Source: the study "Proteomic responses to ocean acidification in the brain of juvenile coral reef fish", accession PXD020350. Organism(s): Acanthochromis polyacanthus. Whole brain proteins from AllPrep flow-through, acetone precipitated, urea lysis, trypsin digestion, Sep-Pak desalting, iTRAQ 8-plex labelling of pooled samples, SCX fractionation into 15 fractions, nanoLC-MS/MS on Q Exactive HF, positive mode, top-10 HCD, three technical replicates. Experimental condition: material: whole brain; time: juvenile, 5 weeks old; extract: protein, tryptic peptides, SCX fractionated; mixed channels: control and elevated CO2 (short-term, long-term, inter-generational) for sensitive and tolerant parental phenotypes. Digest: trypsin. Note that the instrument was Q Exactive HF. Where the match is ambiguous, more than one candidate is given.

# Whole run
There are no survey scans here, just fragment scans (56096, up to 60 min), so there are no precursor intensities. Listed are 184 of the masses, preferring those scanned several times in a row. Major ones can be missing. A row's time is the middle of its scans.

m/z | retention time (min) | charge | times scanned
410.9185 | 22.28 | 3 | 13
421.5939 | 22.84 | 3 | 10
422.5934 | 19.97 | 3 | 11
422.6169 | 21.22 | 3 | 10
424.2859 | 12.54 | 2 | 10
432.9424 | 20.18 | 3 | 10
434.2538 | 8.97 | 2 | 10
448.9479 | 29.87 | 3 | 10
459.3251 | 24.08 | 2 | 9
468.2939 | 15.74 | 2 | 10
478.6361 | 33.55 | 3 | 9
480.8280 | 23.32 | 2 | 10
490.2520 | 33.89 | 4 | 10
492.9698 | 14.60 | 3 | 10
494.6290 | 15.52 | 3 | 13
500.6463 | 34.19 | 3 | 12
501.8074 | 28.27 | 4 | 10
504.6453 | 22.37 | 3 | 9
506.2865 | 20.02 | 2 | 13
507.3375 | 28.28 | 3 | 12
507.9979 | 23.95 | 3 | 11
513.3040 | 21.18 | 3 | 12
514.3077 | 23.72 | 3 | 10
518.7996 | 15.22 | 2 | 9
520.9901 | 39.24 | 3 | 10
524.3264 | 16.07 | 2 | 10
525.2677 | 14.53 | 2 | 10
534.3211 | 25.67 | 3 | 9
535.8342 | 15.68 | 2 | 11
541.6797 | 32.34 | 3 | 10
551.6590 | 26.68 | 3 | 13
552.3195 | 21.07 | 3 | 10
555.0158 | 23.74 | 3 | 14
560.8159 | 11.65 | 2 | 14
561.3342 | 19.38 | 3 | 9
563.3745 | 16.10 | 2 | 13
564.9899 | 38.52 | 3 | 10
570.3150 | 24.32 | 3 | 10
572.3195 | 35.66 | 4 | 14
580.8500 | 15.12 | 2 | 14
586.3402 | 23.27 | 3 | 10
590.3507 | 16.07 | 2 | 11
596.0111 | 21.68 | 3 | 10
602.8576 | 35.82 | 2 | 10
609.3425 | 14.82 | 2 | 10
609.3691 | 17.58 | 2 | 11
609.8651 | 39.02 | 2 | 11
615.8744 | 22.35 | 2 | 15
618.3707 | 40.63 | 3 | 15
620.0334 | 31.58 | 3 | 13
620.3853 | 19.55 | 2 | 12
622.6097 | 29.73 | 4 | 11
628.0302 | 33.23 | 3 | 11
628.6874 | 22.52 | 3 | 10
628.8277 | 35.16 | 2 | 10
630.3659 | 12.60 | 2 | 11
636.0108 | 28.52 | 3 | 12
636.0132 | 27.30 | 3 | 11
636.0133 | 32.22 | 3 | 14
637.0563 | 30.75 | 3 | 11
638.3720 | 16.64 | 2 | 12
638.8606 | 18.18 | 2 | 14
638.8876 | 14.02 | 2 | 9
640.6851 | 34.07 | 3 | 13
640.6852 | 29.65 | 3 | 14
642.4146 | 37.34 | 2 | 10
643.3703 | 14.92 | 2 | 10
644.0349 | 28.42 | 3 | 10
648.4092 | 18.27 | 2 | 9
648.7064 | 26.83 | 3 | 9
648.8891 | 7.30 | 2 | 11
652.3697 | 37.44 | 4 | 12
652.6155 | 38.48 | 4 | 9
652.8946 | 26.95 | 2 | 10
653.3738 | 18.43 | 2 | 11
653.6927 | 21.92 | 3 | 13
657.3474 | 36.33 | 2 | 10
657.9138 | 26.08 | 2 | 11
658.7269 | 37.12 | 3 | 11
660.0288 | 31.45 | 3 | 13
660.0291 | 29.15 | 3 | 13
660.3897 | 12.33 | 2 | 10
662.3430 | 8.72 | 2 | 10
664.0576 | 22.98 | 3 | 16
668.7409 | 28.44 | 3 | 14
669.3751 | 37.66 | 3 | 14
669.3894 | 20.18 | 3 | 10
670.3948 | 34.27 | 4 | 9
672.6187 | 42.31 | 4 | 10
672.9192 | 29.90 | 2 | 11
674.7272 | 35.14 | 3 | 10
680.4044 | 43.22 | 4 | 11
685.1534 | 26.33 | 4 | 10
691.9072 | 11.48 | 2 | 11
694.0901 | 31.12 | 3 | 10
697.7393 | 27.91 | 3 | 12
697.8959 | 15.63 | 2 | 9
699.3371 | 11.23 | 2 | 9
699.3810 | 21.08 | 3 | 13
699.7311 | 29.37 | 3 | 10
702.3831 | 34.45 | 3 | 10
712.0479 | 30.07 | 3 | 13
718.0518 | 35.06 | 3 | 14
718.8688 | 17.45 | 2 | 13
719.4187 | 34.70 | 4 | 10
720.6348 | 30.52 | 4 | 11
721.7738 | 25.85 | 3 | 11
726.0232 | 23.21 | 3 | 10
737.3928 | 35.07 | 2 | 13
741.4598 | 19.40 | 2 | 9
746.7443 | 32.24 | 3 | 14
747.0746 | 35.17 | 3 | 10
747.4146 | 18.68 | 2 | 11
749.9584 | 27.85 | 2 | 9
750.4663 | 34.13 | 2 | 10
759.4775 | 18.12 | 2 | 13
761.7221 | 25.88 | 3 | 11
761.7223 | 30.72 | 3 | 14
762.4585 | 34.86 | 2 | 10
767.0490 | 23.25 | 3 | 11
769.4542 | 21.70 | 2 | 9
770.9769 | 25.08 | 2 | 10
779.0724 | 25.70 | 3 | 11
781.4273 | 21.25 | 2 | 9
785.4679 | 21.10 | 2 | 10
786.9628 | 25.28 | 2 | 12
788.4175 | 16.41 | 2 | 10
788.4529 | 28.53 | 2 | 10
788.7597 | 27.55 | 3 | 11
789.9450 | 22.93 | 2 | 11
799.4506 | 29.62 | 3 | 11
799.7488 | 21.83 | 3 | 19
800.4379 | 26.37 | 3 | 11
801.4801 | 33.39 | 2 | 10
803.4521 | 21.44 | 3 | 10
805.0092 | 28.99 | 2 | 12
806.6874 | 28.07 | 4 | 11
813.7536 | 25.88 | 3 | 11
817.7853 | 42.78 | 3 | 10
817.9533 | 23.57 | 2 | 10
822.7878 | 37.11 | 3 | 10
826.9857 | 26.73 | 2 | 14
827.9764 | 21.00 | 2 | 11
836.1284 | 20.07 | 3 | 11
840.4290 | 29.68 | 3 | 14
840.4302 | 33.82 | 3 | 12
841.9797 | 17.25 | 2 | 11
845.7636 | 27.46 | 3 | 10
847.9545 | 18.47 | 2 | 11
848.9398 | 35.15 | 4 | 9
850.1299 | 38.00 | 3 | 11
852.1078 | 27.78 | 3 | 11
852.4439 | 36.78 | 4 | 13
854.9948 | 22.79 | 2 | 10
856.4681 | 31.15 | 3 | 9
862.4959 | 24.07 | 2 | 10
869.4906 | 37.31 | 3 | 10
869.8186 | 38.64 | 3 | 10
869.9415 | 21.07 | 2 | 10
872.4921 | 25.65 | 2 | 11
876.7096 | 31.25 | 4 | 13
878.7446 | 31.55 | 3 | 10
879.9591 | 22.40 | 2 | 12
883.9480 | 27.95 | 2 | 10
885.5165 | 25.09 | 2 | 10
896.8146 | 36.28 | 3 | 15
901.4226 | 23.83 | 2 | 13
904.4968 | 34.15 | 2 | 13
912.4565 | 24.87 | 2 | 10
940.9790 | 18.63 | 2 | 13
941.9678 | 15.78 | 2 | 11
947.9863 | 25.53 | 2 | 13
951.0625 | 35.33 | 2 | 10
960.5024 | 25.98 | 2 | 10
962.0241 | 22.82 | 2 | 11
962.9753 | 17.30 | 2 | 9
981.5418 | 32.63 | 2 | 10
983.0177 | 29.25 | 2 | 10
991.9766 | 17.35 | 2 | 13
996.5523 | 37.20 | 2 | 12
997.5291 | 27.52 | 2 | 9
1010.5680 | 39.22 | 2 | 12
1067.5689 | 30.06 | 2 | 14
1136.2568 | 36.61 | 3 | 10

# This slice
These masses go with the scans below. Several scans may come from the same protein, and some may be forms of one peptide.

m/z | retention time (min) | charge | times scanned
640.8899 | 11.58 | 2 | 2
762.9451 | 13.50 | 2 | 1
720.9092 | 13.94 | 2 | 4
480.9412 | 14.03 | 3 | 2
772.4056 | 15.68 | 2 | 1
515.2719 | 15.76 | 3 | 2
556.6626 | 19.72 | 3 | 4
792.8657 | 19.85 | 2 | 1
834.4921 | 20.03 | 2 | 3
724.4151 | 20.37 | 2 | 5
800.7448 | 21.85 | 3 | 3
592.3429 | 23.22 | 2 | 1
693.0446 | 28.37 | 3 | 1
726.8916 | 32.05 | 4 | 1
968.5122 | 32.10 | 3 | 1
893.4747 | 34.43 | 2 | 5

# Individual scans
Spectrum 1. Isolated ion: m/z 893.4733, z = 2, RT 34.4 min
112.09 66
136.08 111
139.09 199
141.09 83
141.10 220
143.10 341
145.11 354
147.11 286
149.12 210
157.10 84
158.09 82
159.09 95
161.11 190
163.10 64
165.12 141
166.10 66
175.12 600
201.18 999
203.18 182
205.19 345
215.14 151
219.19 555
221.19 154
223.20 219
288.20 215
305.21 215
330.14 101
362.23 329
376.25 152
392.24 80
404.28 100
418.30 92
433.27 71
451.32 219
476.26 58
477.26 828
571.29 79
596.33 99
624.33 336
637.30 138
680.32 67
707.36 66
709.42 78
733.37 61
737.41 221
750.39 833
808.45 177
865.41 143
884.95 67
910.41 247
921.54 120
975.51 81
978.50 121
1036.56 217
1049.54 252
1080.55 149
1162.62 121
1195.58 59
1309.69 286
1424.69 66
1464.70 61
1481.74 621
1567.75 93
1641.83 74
Fragment matches: 175.12 is y1 +R | 637.30 is y6 | 750.39 is y7 +L | 865.41 is y8 +D | 978.50 is y9 +L | 1049.54 is y10 +A | 1162.62 is y11 +I | 1309.69 is y12 +F | 362.23 is b1 +[+304.2054]-G | 477.26 is b2 +D | 624.33 is b3 +F | 737.41 is b4 +I | 808.45 is b5 +A | 921.54 is b6 +L | 1036.56 is b7 +D | 158.09 is y1-NH3 | 733.37 is y7-NH3 | 596.33 is a3 | 709.42 is a4 | 112.09 is imm R-NH3 | 305.21 is cleaved tag
Candidate: [+304.2054]-GDFIALDLGGSNFR
Confidence: 0.99

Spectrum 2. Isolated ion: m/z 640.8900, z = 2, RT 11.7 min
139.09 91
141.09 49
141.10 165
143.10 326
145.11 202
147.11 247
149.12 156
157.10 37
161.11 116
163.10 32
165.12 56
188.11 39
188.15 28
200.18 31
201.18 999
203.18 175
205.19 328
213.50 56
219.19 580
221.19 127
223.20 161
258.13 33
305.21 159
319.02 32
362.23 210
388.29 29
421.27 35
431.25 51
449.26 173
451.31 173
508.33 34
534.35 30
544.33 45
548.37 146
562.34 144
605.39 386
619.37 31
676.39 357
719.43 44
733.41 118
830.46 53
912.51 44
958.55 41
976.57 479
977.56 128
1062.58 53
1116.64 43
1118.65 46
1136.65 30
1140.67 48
Fragment matches: 451.31 is y1 +K[+304.2054] | 508.33 is y2 +G | 605.39 is y3 +P | 719.43 is y4 +N | 362.23 is b1 +[+304.2054]-G | 449.26 is b2 +S | 562.34 is b3 +I | 676.39 is b4 +N | 830.46 is b6 +PG | 431.25 is b2-H2O | 544.33 is b3-H2O | 421.27 is a2 | 534.35 is a3 | 305.21 is cleaved tag
Candidate: [+304.2054]-GSINPGK[+304.2054]
Confidence: 0.70
Other candidates: [+304.2054]-GSLNPGK[+304.2054] - 0.30

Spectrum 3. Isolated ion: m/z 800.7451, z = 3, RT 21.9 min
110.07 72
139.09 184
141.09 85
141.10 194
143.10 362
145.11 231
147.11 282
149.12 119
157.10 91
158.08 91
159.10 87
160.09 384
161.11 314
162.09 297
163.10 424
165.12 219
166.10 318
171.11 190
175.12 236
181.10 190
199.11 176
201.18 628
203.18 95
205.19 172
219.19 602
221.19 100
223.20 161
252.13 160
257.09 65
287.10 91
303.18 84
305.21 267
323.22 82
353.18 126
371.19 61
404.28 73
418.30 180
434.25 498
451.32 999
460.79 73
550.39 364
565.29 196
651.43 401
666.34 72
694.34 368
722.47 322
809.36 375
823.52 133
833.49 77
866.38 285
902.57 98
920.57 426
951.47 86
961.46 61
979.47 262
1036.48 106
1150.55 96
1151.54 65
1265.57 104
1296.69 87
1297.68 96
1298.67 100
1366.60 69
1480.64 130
Fragment matches: 451.32 is y1 +K[+304.2054] | 550.39 is y2 +V | 651.43 is y3 +T | 722.47 is y4 +A | 823.52 is y5 +T | 920.57 is y6 +P | 460.79 is y6++ | 434.25 is b1 +[+304.2054]-E | 565.29 is b2 +M | 694.34 is b3 +E | 809.36 is b4 +N[+0.9840] | 866.38 is b5 +G | 979.47 is b6 +L | 1036.48 is b7 +G | 1265.57 is b9 +ND | 1366.60 is b10 +T | 1480.64 is b11 +N | 902.57 is y6-H2O | 961.46 is b6-H2O | 666.34 is a3 | 951.47 is a6 | 171.11 is internal GL | 181.10 is internal PT-H2O | 199.11 is internal PT | 287.10 is internal GND | 371.19 is internal PTAT | 305.21 is cleaved tag
Candidate: [+304.2054]-EMEN[+0.9840]GLGNDTNPTATVK[+304.2054]
Confidence: 0.99

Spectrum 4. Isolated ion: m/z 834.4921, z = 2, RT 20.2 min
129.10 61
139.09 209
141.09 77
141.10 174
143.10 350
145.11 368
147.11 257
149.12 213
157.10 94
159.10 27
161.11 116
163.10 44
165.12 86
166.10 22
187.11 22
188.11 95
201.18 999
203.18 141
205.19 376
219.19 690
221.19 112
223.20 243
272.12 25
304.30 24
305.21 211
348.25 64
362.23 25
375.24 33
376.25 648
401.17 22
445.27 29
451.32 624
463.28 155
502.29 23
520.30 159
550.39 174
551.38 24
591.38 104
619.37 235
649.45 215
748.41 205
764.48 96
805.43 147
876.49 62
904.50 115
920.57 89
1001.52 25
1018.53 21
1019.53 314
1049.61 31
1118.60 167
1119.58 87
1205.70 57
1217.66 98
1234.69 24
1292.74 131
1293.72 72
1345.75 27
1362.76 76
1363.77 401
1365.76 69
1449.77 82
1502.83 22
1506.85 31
Fragment matches: 451.32 is y1 +K[+304.2054] | 550.39 is y2 +V | 649.45 is y3 +V | 764.48 is y4 +D | 920.57 is y6 +GV | 1049.61 is y7 +E | 1205.70 is y9 +GV | 1292.74 is y10 +S | 376.25 is b1 +[+304.2054]-A | 463.28 is b2 +S | 520.30 is b3 +G | 619.37 is b4 +V | 748.41 is b5 +E | 805.43 is b6 +G | 904.50 is b7 +V | 1019.53 is b8 +D | 1118.60 is b9 +V | 1217.66 is b10 +V | 445.27 is b2-H2O | 502.29 is b3-H2O | 1001.52 is b8-H2O | 348.25 is a1 | 591.38 is a4 | 272.12 is internal GVD | 401.17 is internal EGVD | 305.21 is cleaved tag
Candidate: [+304.2054]-ASGVEGVDVVK[+304.2054]
Confidence: 0.99

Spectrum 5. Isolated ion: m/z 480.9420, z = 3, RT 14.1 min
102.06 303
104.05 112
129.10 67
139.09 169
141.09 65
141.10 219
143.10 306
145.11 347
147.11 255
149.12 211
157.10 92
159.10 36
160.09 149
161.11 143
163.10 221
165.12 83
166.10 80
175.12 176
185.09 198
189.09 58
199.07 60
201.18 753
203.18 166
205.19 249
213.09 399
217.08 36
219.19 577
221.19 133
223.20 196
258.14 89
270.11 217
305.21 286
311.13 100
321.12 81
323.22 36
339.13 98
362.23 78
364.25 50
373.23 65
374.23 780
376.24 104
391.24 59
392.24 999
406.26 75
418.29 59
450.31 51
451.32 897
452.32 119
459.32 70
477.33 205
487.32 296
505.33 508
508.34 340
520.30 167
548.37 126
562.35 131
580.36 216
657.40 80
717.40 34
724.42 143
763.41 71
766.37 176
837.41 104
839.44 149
Fragment matches: 451.32 is y1 +K[+304.2054] | 580.36 is y2 +E | 724.42 is y4 +GS | 839.44 is y5 +D | 392.24 is b1 +[+304.2054]-S | 505.33 is b2 +I | 717.40 is b4 +PD | 562.35 is y2-H2O | 487.32 is b2-H2O | 364.25 is a1 | 477.33 is a2 | 270.11 is internal PDG | 102.06 is imm E | 305.21 is cleaved tag
Candidate: [+304.2054]-SIPDGSEK[+304.2054]
Confidence: 0.99

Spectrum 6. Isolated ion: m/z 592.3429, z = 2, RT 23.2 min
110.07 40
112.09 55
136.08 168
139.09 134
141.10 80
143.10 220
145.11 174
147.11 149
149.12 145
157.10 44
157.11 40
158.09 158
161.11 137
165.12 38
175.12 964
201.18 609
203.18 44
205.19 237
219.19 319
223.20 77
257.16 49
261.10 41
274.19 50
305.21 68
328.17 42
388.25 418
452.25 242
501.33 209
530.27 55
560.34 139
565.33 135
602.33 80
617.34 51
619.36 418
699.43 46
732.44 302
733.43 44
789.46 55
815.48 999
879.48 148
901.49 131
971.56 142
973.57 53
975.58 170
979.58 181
Fragment matches: 175.12 is y1 +R | 274.19 is y2 +V | 619.36 is y5 +PTF | 732.44 is y6 +L | 452.25 is b1 +[+304.2054]-M[+15.9949] | 565.33 is b2 +L | 157.11 is y1-H2O | 158.09 is y1-NH3 | 257.16 is y2-NH3 | 602.33 is y5-NH3 | 699.43 is b4-CH4SO | 560.34 is parent-CH4SO++ | 112.09 is imm R-NH3 | 305.21 is cleaved tag
Candidate: [+304.2054]-M[+15.9949]LPTFVR
Confidence: 0.95

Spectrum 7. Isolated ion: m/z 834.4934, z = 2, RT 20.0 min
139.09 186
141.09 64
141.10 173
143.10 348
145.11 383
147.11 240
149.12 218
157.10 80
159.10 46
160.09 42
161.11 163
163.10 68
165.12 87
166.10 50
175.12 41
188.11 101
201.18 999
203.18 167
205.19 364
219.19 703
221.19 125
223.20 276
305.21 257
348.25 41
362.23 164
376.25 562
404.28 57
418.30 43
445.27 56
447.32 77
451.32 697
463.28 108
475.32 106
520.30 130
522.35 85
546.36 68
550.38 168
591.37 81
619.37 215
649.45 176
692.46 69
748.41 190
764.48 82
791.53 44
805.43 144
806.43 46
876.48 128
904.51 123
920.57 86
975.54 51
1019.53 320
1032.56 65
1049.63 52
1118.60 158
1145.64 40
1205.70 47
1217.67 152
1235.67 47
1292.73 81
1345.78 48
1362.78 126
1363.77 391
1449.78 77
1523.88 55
Same precursor as scan 4 and at about the same time. Shared peaks include scan 4's b10, y1, y2, y3, y4, y6, y9 and y10.
Fragment matches: 451.32 is y1 +K[+304.2054] | 550.38 is y2 +V | 649.45 is y3 +V | 764.48 is y4 +D | 920.57 is y6 +GV | 1205.70 is y9 +GVE | 1292.73 is y10 +S | 376.25 is b1 +[+304.2054]-A | 463.28 is b2 +S | 520.30 is b3 +G | 619.37 is b4 +V | 748.41 is b5 +E | 805.43 is b6 +G | 904.51 is b7 +V | 1019.53 is b8 +D | 1118.60 is b9 +V | 1217.67 is b10 +V | 445.27 is b2-H2O | 348.25 is a1 | 591.37 is a4 | 305.21 is cleaved tag
Candidate: [+304.2054]-ASGVEGVDVVK[+304.2054]
Confidence: 0.99

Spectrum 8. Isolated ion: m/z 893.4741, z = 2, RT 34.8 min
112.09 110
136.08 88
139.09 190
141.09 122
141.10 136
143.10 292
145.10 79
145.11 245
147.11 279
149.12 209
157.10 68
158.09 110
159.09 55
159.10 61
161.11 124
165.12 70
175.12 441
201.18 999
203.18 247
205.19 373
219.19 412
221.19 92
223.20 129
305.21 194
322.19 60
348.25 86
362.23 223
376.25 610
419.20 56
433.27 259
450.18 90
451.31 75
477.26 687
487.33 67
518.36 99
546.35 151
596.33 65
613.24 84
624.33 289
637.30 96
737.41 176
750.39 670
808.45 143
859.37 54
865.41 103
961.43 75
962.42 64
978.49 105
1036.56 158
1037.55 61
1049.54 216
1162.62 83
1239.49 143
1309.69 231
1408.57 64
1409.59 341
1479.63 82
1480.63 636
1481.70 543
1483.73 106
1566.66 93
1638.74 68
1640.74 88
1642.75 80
Same precursor as scan 1 and at about the same time. Recurring here: scan 1's y1, y6, y7, y8, y9, y10, y11 and y12.
Fragment matches: 175.12 is y1 +R | 322.19 is y2 +F | 637.30 is y6 | 750.39 is y7 +L | 865.41 is y8 +D | 978.49 is y9 +L | 1049.54 is y10 +A | 1162.62 is y11 +I | 1309.69 is y12 +F | 362.23 is b1 +[+304.2054]-G | 477.26 is b2 +D | 624.33 is b3 +F | 737.41 is b4 +I | 808.45 is b5 +A | 1036.56 is b7 +LD | 158.09 is y1-NH3 | 419.20 is y3-NH3 | 596.33 is a3 | 112.09 is imm R-NH3
Candidate: [+304.2054]-GDFIALDLGGSNFR
Confidence: 0.99

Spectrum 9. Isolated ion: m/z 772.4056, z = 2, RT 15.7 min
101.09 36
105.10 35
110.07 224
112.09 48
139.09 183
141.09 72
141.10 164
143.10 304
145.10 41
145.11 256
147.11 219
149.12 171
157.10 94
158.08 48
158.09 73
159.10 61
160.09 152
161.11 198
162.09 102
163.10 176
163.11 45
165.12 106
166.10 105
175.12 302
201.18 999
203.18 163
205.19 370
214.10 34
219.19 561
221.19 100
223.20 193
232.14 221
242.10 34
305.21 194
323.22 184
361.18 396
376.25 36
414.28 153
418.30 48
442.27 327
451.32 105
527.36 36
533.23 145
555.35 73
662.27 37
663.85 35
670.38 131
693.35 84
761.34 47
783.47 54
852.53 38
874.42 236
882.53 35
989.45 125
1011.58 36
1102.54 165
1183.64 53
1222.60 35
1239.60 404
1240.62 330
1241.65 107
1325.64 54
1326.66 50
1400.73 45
Fragment matches: 175.12 is y1 +R | 232.14 is y2 +G | 361.18 is y3 +E | 533.23 is y5 +GD | 662.27 is y6 +E | 761.34 is y7 +V | 874.42 is y8 +L | 989.45 is y9 +D | 1102.54 is y10 +I | 442.27 is b1 +[+304.2054]-H | 555.35 is b2 +I | 670.38 is b3 +D | 783.47 is b4 +L | 882.53 is b5 +V | 1011.58 is b6 +E | 1183.64 is b8 +GD | 158.09 is y1-NH3 | 414.28 is a1 | 527.36 is a2 | 110.07 is imm H | 112.09 is imm R-NH3 | 305.21 is cleaved tag
Candidate: [+304.2054]-HIDLVEGDEGR
Confidence: 0.99

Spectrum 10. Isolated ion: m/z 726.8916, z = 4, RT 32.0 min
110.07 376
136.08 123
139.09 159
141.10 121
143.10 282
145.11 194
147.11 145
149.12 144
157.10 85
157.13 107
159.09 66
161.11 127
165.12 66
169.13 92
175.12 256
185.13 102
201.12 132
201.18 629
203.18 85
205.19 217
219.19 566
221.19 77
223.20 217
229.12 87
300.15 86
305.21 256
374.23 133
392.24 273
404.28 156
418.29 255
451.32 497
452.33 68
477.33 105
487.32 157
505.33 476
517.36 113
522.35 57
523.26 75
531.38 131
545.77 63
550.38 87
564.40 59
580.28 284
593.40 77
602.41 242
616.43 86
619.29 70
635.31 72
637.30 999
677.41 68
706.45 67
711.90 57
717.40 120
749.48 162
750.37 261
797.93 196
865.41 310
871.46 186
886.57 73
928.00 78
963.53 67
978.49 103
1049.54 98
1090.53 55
Fragment matches: 175.12 is y1 +R | 523.26 is y4 +SNF | 580.28 is y5 +G | 637.30 is y6 +G | 865.41 is y8 +DL | 978.49 is y9 +L | 1049.54 is y10 +A | 392.24 is b1 +[+304.2054]-S | 505.33 is b2 +I | 717.40 is b4 +PD | 711.90 is b8++ | 797.93 is b10++ +GD | 871.46 is b11++ +F | 928.00 is b12++ +I | 963.53 is b13++ +A | 619.29 is y6-H2O | 487.32 is b2-H2O | 477.33 is a2 | 300.15 is internal ALD | 305.21 is cleaved tag
Candidate: [+304.2054]-SIPDGSEK[+304.2054]GDFIALDLGGSNFR at M+1
Confidence: 0.99

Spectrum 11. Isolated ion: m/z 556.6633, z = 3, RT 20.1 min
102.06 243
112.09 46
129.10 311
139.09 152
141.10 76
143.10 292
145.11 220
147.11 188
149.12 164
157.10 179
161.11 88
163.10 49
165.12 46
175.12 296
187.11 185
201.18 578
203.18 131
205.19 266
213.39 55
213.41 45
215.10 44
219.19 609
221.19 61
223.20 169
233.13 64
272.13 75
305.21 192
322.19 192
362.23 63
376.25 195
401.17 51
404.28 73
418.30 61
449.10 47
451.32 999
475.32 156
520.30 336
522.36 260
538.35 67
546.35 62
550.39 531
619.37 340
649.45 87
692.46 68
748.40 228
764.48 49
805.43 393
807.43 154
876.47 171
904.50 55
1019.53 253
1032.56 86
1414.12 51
The same neutral mass as scan 4, in a different charge state and at about the same time. Recurring here: that scan's b5, b6, b7, b8, y1, y2, y3 and y4.
Fragment matches: 451.32 is y1 +K[+304.2054] | 550.39 is y2 +V | 649.45 is y3 +V | 764.48 is y4 +D | 376.25 is b1 +[+304.2054]-A | 520.30 is b3 +SG | 619.37 is b4 +V | 748.40 is b5 +E | 805.43 is b6 +G | 904.50 is b7 +V | 1019.53 is b8 +D | 401.17 is internal EGVD | 102.06 is imm E | 305.21 is cleaved tag
Candidate: [+304.2054]-ASGVEGVDVVK[+304.2054]
Confidence: 0.99

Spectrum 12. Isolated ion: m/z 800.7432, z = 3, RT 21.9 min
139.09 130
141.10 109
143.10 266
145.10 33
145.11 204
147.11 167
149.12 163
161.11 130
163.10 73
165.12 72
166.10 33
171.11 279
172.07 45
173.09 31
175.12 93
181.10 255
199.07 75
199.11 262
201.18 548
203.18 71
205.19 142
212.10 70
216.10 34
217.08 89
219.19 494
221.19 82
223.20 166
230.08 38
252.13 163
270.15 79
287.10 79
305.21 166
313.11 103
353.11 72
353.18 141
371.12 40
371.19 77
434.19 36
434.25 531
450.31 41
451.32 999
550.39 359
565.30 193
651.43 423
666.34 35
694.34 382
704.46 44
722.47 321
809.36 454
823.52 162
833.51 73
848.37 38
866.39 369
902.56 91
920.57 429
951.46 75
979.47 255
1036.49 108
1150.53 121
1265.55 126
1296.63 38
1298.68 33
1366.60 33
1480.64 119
Same precursor as scan 3 and at about the same time. The peaks in common include that scan's b10, b11, y1, y2, y3, y4, y5 and y6.
Fragment matches: 451.32 is y1 +K[+304.2054] | 550.39 is y2 +V | 651.43 is y3 +T | 722.47 is y4 +A | 823.52 is y5 +T | 920.57 is y6 +P | 434.25 is b1 +[+304.2054]-E | 565.30 is b2 +M | 694.34 is b3 +E | 809.36 is b4 +N[+0.9840] | 866.39 is b5 +G | 979.47 is b6 +L | 1036.49 is b7 +G | 1150.53 is b8 +N | 1265.55 is b9 +D | 1366.60 is b10 +T | 1480.64 is b11 +N | 704.46 is y4-H2O | 902.56 is y6-H2O | 848.37 is b5-H2O | 666.34 is a3 | 145.10 is internal TA-CO | 171.11 is internal GL | 172.07 is internal GN | 173.09 is internal TA | 181.10 is internal PT-H2O | 199.07 is internal DT-H2O | 199.11 is internal PT | 212.10 is internal NP | 217.08 is internal DT | 230.08 is internal ND | 252.13 is internal PTA-H2O | 270.15 is internal PTA | 287.10 is internal GND | 371.19 is internal PTAT | 305.21 is cleaved tag
Candidate: [+304.2054]-EMEN[+0.9840]GLGNDTNPTATVK[+304.2054]
Confidence: 0.99

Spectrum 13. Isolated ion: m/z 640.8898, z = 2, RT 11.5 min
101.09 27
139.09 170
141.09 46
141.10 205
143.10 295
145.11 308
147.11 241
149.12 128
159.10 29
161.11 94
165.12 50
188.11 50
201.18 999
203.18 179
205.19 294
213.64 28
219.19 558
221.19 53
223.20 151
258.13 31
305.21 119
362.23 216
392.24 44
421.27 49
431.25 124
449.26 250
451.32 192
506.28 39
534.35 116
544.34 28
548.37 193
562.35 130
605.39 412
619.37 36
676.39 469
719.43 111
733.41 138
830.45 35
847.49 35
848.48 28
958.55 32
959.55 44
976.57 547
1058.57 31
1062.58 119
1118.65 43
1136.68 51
Fragment matches: 451.32 is y1 +K[+304.2054] | 605.39 is y3 +PG | 719.43 is y4 +N | 362.23 is b1 +[+304.2054]-G | 449.26 is b2 +S | 562.35 is b3 +I | 676.39 is b4 +N | 431.25 is b2-H2O | 544.34 is b3-H2O | 421.27 is a2 | 534.35 is a3 | 305.21 is cleaved tag
Candidate: [+304.2054]-GSINPGK[+304.2054]
Confidence: 0.70
Other candidates: [+304.2054]-GSLNPGK[+304.2054] - 0.30

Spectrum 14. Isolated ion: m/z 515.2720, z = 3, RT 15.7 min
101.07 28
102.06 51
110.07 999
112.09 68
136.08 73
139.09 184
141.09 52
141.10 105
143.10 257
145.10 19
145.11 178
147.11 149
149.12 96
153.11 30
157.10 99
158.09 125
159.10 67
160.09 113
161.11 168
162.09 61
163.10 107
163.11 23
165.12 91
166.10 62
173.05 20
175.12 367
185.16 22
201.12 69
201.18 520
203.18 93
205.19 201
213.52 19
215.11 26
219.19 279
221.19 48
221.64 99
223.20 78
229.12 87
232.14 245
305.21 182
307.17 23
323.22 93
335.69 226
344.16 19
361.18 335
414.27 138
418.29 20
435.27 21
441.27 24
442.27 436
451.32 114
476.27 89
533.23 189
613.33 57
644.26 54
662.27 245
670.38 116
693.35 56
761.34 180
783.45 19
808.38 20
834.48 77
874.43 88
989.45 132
Same neutral mass as scan 9, in a different charge state and at about the same time. Recurring here: scan 9's y1, y2, y3, y5, y6, y7, y8 and y9.
Fragment matches: 175.12 is y1 +R | 232.14 is y2 +G | 361.18 is y3 +E | 533.23 is y5 +GD | 662.27 is y6 +E | 761.34 is y7 +V | 874.43 is y8 +L | 989.45 is y9 +D | 442.27 is b1 +[+304.2054]-H | 221.64 is b1++ | 670.38 is b3 +ID | 335.69 is b3++ | 158.09 is y1-NH3 | 215.11 is y2-NH3 | 344.16 is y3-NH3 | 644.26 is y6-H2O | 414.27 is a1 | 173.05 is internal GD | 201.12 is internal ID-CO | 229.12 is internal ID | 441.27 is internal IDLV | 102.06 is imm E | 110.07 is imm H | 112.09 is imm R-NH3
Candidate: [+304.2054]-HIDLVEGDEGR
Confidence: 0.99

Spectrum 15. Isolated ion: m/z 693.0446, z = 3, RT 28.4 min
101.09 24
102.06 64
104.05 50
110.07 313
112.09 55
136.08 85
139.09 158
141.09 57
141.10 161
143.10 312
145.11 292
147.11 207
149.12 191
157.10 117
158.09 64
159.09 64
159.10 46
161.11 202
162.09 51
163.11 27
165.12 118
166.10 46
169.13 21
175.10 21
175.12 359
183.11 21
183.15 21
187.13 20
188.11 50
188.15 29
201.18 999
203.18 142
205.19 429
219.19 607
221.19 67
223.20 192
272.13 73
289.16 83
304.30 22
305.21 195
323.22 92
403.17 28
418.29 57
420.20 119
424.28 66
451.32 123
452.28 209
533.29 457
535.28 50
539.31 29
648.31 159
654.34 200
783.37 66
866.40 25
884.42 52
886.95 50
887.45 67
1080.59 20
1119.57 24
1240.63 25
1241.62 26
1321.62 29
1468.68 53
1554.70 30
Fragment matches: 175.12 is y1 +R | 289.16 is y2 +N | 420.20 is y3 +M | 533.29 is y4 +I | 648.31 is y5 +D | 1080.59 is y6 +K[+304.2054] | 452.28 is b1 +[+304.2054]-F | 539.31 is b2 +S | 654.34 is b3 +D | 783.37 is b4 +E | 884.42 is b5 +T | 158.09 is y1-NH3 | 272.13 is y2-NH3 | 403.17 is y3-NH3 | 866.40 is b5-H2O | 424.28 is a1 | 102.06 is imm E | 104.05 is imm M | 112.09 is imm R-NH3 | 305.21 is cleaved tag
Candidate: [+304.2054]-FSDETLK[+304.2054]DIMNR
Confidence: 0.99

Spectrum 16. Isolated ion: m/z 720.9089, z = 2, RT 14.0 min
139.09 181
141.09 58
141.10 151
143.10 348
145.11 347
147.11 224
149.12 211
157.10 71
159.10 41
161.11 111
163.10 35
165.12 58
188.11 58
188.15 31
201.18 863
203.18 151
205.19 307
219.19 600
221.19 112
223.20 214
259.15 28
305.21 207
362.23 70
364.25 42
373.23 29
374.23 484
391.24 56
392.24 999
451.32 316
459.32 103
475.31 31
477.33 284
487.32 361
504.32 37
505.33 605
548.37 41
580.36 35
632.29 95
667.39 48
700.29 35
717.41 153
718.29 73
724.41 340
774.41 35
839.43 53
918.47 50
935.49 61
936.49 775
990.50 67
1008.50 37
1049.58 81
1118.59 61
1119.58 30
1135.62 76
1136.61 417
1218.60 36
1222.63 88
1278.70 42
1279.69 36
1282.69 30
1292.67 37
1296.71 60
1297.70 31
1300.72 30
Same neutral mass as scan 5, at another charge and at about the same time. Recurring here: scan 5's b1, b2, b4, y1, y2, y4 and y5.
Fragment matches: 451.32 is y1 +K[+304.2054] | 580.36 is y2 +E | 667.39 is y3 +S | 724.41 is y4 +G | 839.43 is y5 +D | 936.49 is y6 +P | 1049.58 is y7 +I | 392.24 is b1 +[+304.2054]-S | 505.33 is b2 +I | 717.41 is b4 +PD | 990.50 is b7 +GSE | 918.47 is y6-H2O | 487.32 is b2-H2O | 364.25 is a1 | 477.33 is a2 | 305.21 is cleaved tag
Candidate: [+304.2054]-SIPDGSEK[+304.2054]
Confidence: 0.99

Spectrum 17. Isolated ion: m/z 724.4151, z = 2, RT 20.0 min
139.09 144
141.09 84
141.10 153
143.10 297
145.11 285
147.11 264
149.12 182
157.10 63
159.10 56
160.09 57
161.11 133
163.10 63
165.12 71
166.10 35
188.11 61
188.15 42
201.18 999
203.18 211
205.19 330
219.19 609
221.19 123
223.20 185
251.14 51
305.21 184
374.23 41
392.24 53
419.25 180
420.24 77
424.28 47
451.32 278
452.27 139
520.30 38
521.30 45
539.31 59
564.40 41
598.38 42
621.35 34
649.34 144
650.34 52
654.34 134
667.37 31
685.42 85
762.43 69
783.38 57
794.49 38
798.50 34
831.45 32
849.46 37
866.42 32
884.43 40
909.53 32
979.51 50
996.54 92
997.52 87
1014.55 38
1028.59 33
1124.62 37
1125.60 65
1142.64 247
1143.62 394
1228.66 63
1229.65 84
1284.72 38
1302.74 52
Compared with scan 15, this peptide measures about 629.30 Da lighter. Recurring here: that scan's b2, b3, b4 and b5.
Fragment matches: 451.32 is y1 +K[+304.2054] | 564.40 is y2 +L | 794.49 is y4 +ET | 909.53 is y5 +D | 996.54 is y6 +S | 539.31 is b2 +[+304.2054]-FS | 654.34 is b3 +D | 783.38 is b4 +E | 884.43 is b5 +T | 997.52 is b6 +L | 521.30 is b2-H2O | 866.42 is b5-H2O | 979.51 is b6-H2O | 424.28 is a1 | 305.21 is cleaved tag
Candidate: [+304.2054]-FSDETLK[+304.2054]
Confidence: 0.90
Further peaks fit a co-eluting peptide: [+304.2054]-NTEISFK[+304.2054]/2 at m/z 723.92, with 520.30 is b2 | 598.38 is y2 | 649.34 is b3 | 685.42 is y3 | 762.43 is b4 | 798.50 is y4 | 849.46 is b5 | 1028.59 is y6

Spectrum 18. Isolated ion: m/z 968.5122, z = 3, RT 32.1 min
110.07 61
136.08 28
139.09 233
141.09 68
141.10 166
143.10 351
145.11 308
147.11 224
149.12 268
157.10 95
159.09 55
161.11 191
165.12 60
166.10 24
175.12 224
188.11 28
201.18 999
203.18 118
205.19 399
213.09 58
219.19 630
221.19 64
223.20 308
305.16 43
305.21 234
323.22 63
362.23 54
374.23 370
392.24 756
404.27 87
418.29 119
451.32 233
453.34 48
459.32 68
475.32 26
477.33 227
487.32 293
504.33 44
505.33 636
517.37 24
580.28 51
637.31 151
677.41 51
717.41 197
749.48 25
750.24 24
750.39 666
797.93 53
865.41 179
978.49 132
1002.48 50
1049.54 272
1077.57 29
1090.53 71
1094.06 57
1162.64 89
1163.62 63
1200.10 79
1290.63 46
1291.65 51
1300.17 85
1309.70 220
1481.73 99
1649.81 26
Relative to scan 8, this peptide measures about 1117.58 Da heavier. Shared peaks include that scan's y1, y6, y7, y8, y9, y10 and y12.
Fragment matches: 175.12 is y1 +R | 580.28 is y5 | 637.31 is y6 +G | 750.39 is y7 +L | 865.41 is y8 +D | 978.49 is y9 +L | 1049.54 is y10 +A | 1309.70 is y12 +FI | 1481.73 is y14 +GD | 1094.06 is y18++ | 1200.10 is y20++ +PD | 392.24 is b1 +[+304.2054]-S | 505.33 is b2 +I | 717.41 is b4 +PD | 797.93 is b10++ | 1077.57 is b15++ | 305.16 is y2-NH3 | 487.32 is b2-H2O | 477.33 is a2 | 213.09 is internal PD | 305.21 is cleaved tag
Candidate: [+304.2054]-SIPDGSEK[+304.2054]GDFIALDLGGSNFR
Confidence: 0.99

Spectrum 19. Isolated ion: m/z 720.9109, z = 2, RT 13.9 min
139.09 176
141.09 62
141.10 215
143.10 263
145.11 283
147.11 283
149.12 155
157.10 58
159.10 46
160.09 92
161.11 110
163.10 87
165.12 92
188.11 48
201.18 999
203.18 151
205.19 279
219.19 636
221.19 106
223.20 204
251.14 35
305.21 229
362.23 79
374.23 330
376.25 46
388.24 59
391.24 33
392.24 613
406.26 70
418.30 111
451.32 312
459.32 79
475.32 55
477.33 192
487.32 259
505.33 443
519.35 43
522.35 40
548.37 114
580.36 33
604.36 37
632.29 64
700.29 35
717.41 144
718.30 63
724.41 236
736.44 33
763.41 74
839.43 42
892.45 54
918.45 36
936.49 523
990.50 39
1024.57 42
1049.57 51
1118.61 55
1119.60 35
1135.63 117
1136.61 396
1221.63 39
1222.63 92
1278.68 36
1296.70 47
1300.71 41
Same neutral mass as scan 5, at another charge and at about the same time. Recurring here: scan 5's b1, b2, b4, y1, y2, y4 and y5.
Fragment matches: 451.32 is y1 +K[+304.2054] | 580.36 is y2 +E | 724.41 is y4 +GS | 839.43 is y5 +D | 936.49 is y6 +P | 1049.57 is y7 +I | 392.24 is b1 +[+304.2054]-S | 505.33 is b2 +I | 717.41 is b4 +PD | 990.50 is b7 +GSE | 487.32 is b2-H2O | 477.33 is a2 | 305.21 is cleaved tag
Candidate: [+304.2054]-SIPDGSEK[+304.2054]
Confidence: 0.99

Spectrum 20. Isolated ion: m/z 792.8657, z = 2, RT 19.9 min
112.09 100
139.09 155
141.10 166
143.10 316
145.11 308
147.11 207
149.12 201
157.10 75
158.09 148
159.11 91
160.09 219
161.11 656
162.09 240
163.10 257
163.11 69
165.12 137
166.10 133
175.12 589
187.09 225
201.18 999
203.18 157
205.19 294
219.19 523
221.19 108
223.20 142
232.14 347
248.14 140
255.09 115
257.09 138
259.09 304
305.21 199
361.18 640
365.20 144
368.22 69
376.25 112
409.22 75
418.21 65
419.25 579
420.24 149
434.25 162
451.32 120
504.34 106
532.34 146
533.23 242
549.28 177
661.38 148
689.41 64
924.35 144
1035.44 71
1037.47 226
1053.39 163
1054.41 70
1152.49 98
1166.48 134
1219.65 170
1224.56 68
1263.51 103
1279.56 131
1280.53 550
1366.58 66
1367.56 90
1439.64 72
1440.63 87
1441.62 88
Fragment matches: 175.12 is y1 +R | 232.14 is y2 +G | 361.18 is y3 +E | 533.23 is y5 +GD | 924.35 is y8 +MME | 1053.39 is y9 +E | 1166.48 is y10 +I | 419.25 is b1 +[+304.2054]-N | 532.34 is b2 +I | 661.38 is b3 +E | 1224.56 is b8 | 158.09 is y1-NH3 | 504.34 is a2 | 112.09 is imm R-NH3 | 305.21 is cleaved tag
Candidate: [+304.2054]-NIEMMEGDEGR
Confidence: 0.99

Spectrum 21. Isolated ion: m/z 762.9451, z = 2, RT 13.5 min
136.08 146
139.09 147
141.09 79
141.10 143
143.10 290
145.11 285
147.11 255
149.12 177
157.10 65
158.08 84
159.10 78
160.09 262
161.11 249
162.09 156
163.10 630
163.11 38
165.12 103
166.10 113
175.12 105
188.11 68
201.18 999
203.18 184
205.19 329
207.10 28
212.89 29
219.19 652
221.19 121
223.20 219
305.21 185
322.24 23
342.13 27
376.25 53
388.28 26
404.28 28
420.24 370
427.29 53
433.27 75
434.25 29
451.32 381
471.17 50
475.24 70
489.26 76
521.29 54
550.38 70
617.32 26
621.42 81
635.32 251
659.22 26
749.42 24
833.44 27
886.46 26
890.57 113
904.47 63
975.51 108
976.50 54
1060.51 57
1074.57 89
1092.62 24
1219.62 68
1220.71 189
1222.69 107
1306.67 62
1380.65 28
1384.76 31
Fragment matches: 451.32 is y1 +K[+304.2054] | 550.38 is y2 +V | 621.42 is y3 +A | 890.57 is y6 +PTA | 420.24 is b1 +[+304.2054]-D | 521.29 is b2 +T | 635.32 is b3 +N | 833.44 is b5 +PT | 904.47 is b6 +A | 975.51 is b7 +A | 1074.57 is b8 +V | 617.32 is b3-H2O | 886.46 is b6-H2O | 305.21 is cleaved tag
Candidate: [+304.2054]-DTNPTAAVK[+304.2054]
Confidence: 0.99

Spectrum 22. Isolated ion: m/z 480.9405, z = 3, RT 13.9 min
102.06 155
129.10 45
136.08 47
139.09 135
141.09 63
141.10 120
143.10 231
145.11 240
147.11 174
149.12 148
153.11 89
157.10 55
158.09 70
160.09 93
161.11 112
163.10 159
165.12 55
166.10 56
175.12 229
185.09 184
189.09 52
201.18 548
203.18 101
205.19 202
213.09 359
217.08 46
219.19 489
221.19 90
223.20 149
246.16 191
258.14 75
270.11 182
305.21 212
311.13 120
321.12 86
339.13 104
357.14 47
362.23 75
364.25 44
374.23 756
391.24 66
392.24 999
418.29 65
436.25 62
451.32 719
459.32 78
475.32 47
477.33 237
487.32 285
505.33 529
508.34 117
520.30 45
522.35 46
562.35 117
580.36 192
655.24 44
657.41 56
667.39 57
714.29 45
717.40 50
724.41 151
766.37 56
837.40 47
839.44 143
The same neutral mass as scan 16, at another charge and at about the same time. Recurring here: that scan's b1, b2, b4, y1, y2, y3, y4 and y5.
Fragment matches: 451.32 is y1 +K[+304.2054] | 580.36 is y2 +E | 667.39 is y3 +S | 724.41 is y4 +G | 839.44 is y5 +D | 392.24 is b1 +[+304.2054]-S | 505.33 is b2 +I | 717.40 is b4 +PD | 562.35 is y2-H2O | 487.32 is b2-H2O | 364.25 is a1 | 477.33 is a2 | 270.11 is internal PDG | 357.14 is internal PDGS | 102.06 is imm E | 305.21 is cleaved tag
Candidate: [+304.2054]-SIPDGSEK[+304.2054]
Confidence: 0.99

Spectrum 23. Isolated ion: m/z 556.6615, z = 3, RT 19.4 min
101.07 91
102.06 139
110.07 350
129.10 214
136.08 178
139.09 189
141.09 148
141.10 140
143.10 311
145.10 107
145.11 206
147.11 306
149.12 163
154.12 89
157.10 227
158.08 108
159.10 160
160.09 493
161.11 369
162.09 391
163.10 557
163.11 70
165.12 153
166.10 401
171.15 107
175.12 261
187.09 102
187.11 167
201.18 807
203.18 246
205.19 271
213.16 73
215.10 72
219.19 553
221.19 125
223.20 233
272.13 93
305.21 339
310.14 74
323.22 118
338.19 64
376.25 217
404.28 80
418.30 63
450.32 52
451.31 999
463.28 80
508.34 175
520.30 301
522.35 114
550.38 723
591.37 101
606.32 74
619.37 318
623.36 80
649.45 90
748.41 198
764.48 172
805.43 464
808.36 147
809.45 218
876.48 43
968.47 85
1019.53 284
The same precursor as scan 11. The peaks in common include scan 11's b4, b5, b6, b8, y1, y2, y3 and y4.
Fragment matches: 451.31 is y1 +K[+304.2054] | 550.38 is y2 +V | 649.45 is y3 +V | 764.48 is y4 +D | 376.25 is b1 +[+304.2054]-A | 463.28 is b2 +S | 520.30 is b3 +G | 619.37 is b4 +V | 748.41 is b5 +E | 805.43 is b6 +G | 1019.53 is b8 +VD | 591.37 is a4 | 102.06 is imm E | 305.21 is cleaved tag
Candidate: [+304.2054]-ASGVEGVDVVK[+304.2054]
Confidence: 0.99

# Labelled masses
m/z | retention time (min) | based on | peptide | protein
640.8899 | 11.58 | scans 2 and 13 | [+304.2054]-GSINPGK[+304.2054] (I or L uncertain) | hexokinase (A0A3Q1FQF1)
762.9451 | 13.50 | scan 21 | [+304.2054]-DTNPTAAVK[+304.2054] | a variant or close relative of hexokinase (A0A3Q1FQF1)
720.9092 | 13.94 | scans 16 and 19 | [+304.2054]-SIPDGSEK[+304.2054] | hexokinase (A0A3Q1FQF1)
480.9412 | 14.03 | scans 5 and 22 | [+304.2054]-SIPDGSEK[+304.2054] | hexokinase (A0A3Q1FQF1)
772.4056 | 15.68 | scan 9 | [+304.2054]-HIDLVEGDEGR | hexokinase (A0A3Q1FQF1)
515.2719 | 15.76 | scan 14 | [+304.2054]-HIDLVEGDEGR | hexokinase (A0A3Q1FQF1)
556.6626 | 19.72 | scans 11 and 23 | [+304.2054]-ASGVEGVDVVK[+304.2054] | hexokinase (A0A3Q1FQF1)
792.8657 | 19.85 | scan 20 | [+304.2054]-NIEMMEGDEGR | a variant or close relative of hexokinase (A0A3Q1FQF1)
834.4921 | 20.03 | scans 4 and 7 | [+304.2054]-ASGVEGVDVVK[+304.2054] | hexokinase (A0A3Q1FQF1)
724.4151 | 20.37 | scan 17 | [+304.2054]-FSDETLK[+304.2054] | hexokinase (A0A3Q1FQF1)
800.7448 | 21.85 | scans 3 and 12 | [+304.2054]-EMEN[+0.9840]GLGNDTNPTATVK[+304.2054] | hexokinase (A0A3Q1FQF1)
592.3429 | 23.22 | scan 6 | [+304.2054]-M[+15.9949]LPTFVR | hexokinase (A0A3Q1FQF1)
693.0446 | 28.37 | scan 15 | [+304.2054]-FSDETLK[+304.2054]DIMNR | hexokinase (A0A3Q1FQF1)
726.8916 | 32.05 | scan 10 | [+304.2054]-SIPDGSEK[+304.2054]GDFIALDLGGSNFR at M+1 | hexokinase (A0A3Q1FQF1)
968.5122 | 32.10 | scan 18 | [+304.2054]-SIPDGSEK[+304.2054]GDFIALDLGGSNFR | hexokinase (A0A3Q1FQF1)
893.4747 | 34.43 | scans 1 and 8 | [+304.2054]-GDFIALDLGGSNFR | hexokinase (A0A3Q1FQF1)

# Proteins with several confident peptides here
- Scans 1, 2, 3, 4, 5, 6, 7, 8, 9, 10, 11, 12, 13, 14, 15, 16, 17, 18, 19, 20, 21, 22 and 23: 12 peptides of hexokinase (A0A3Q1FQF1) or of its close relatives.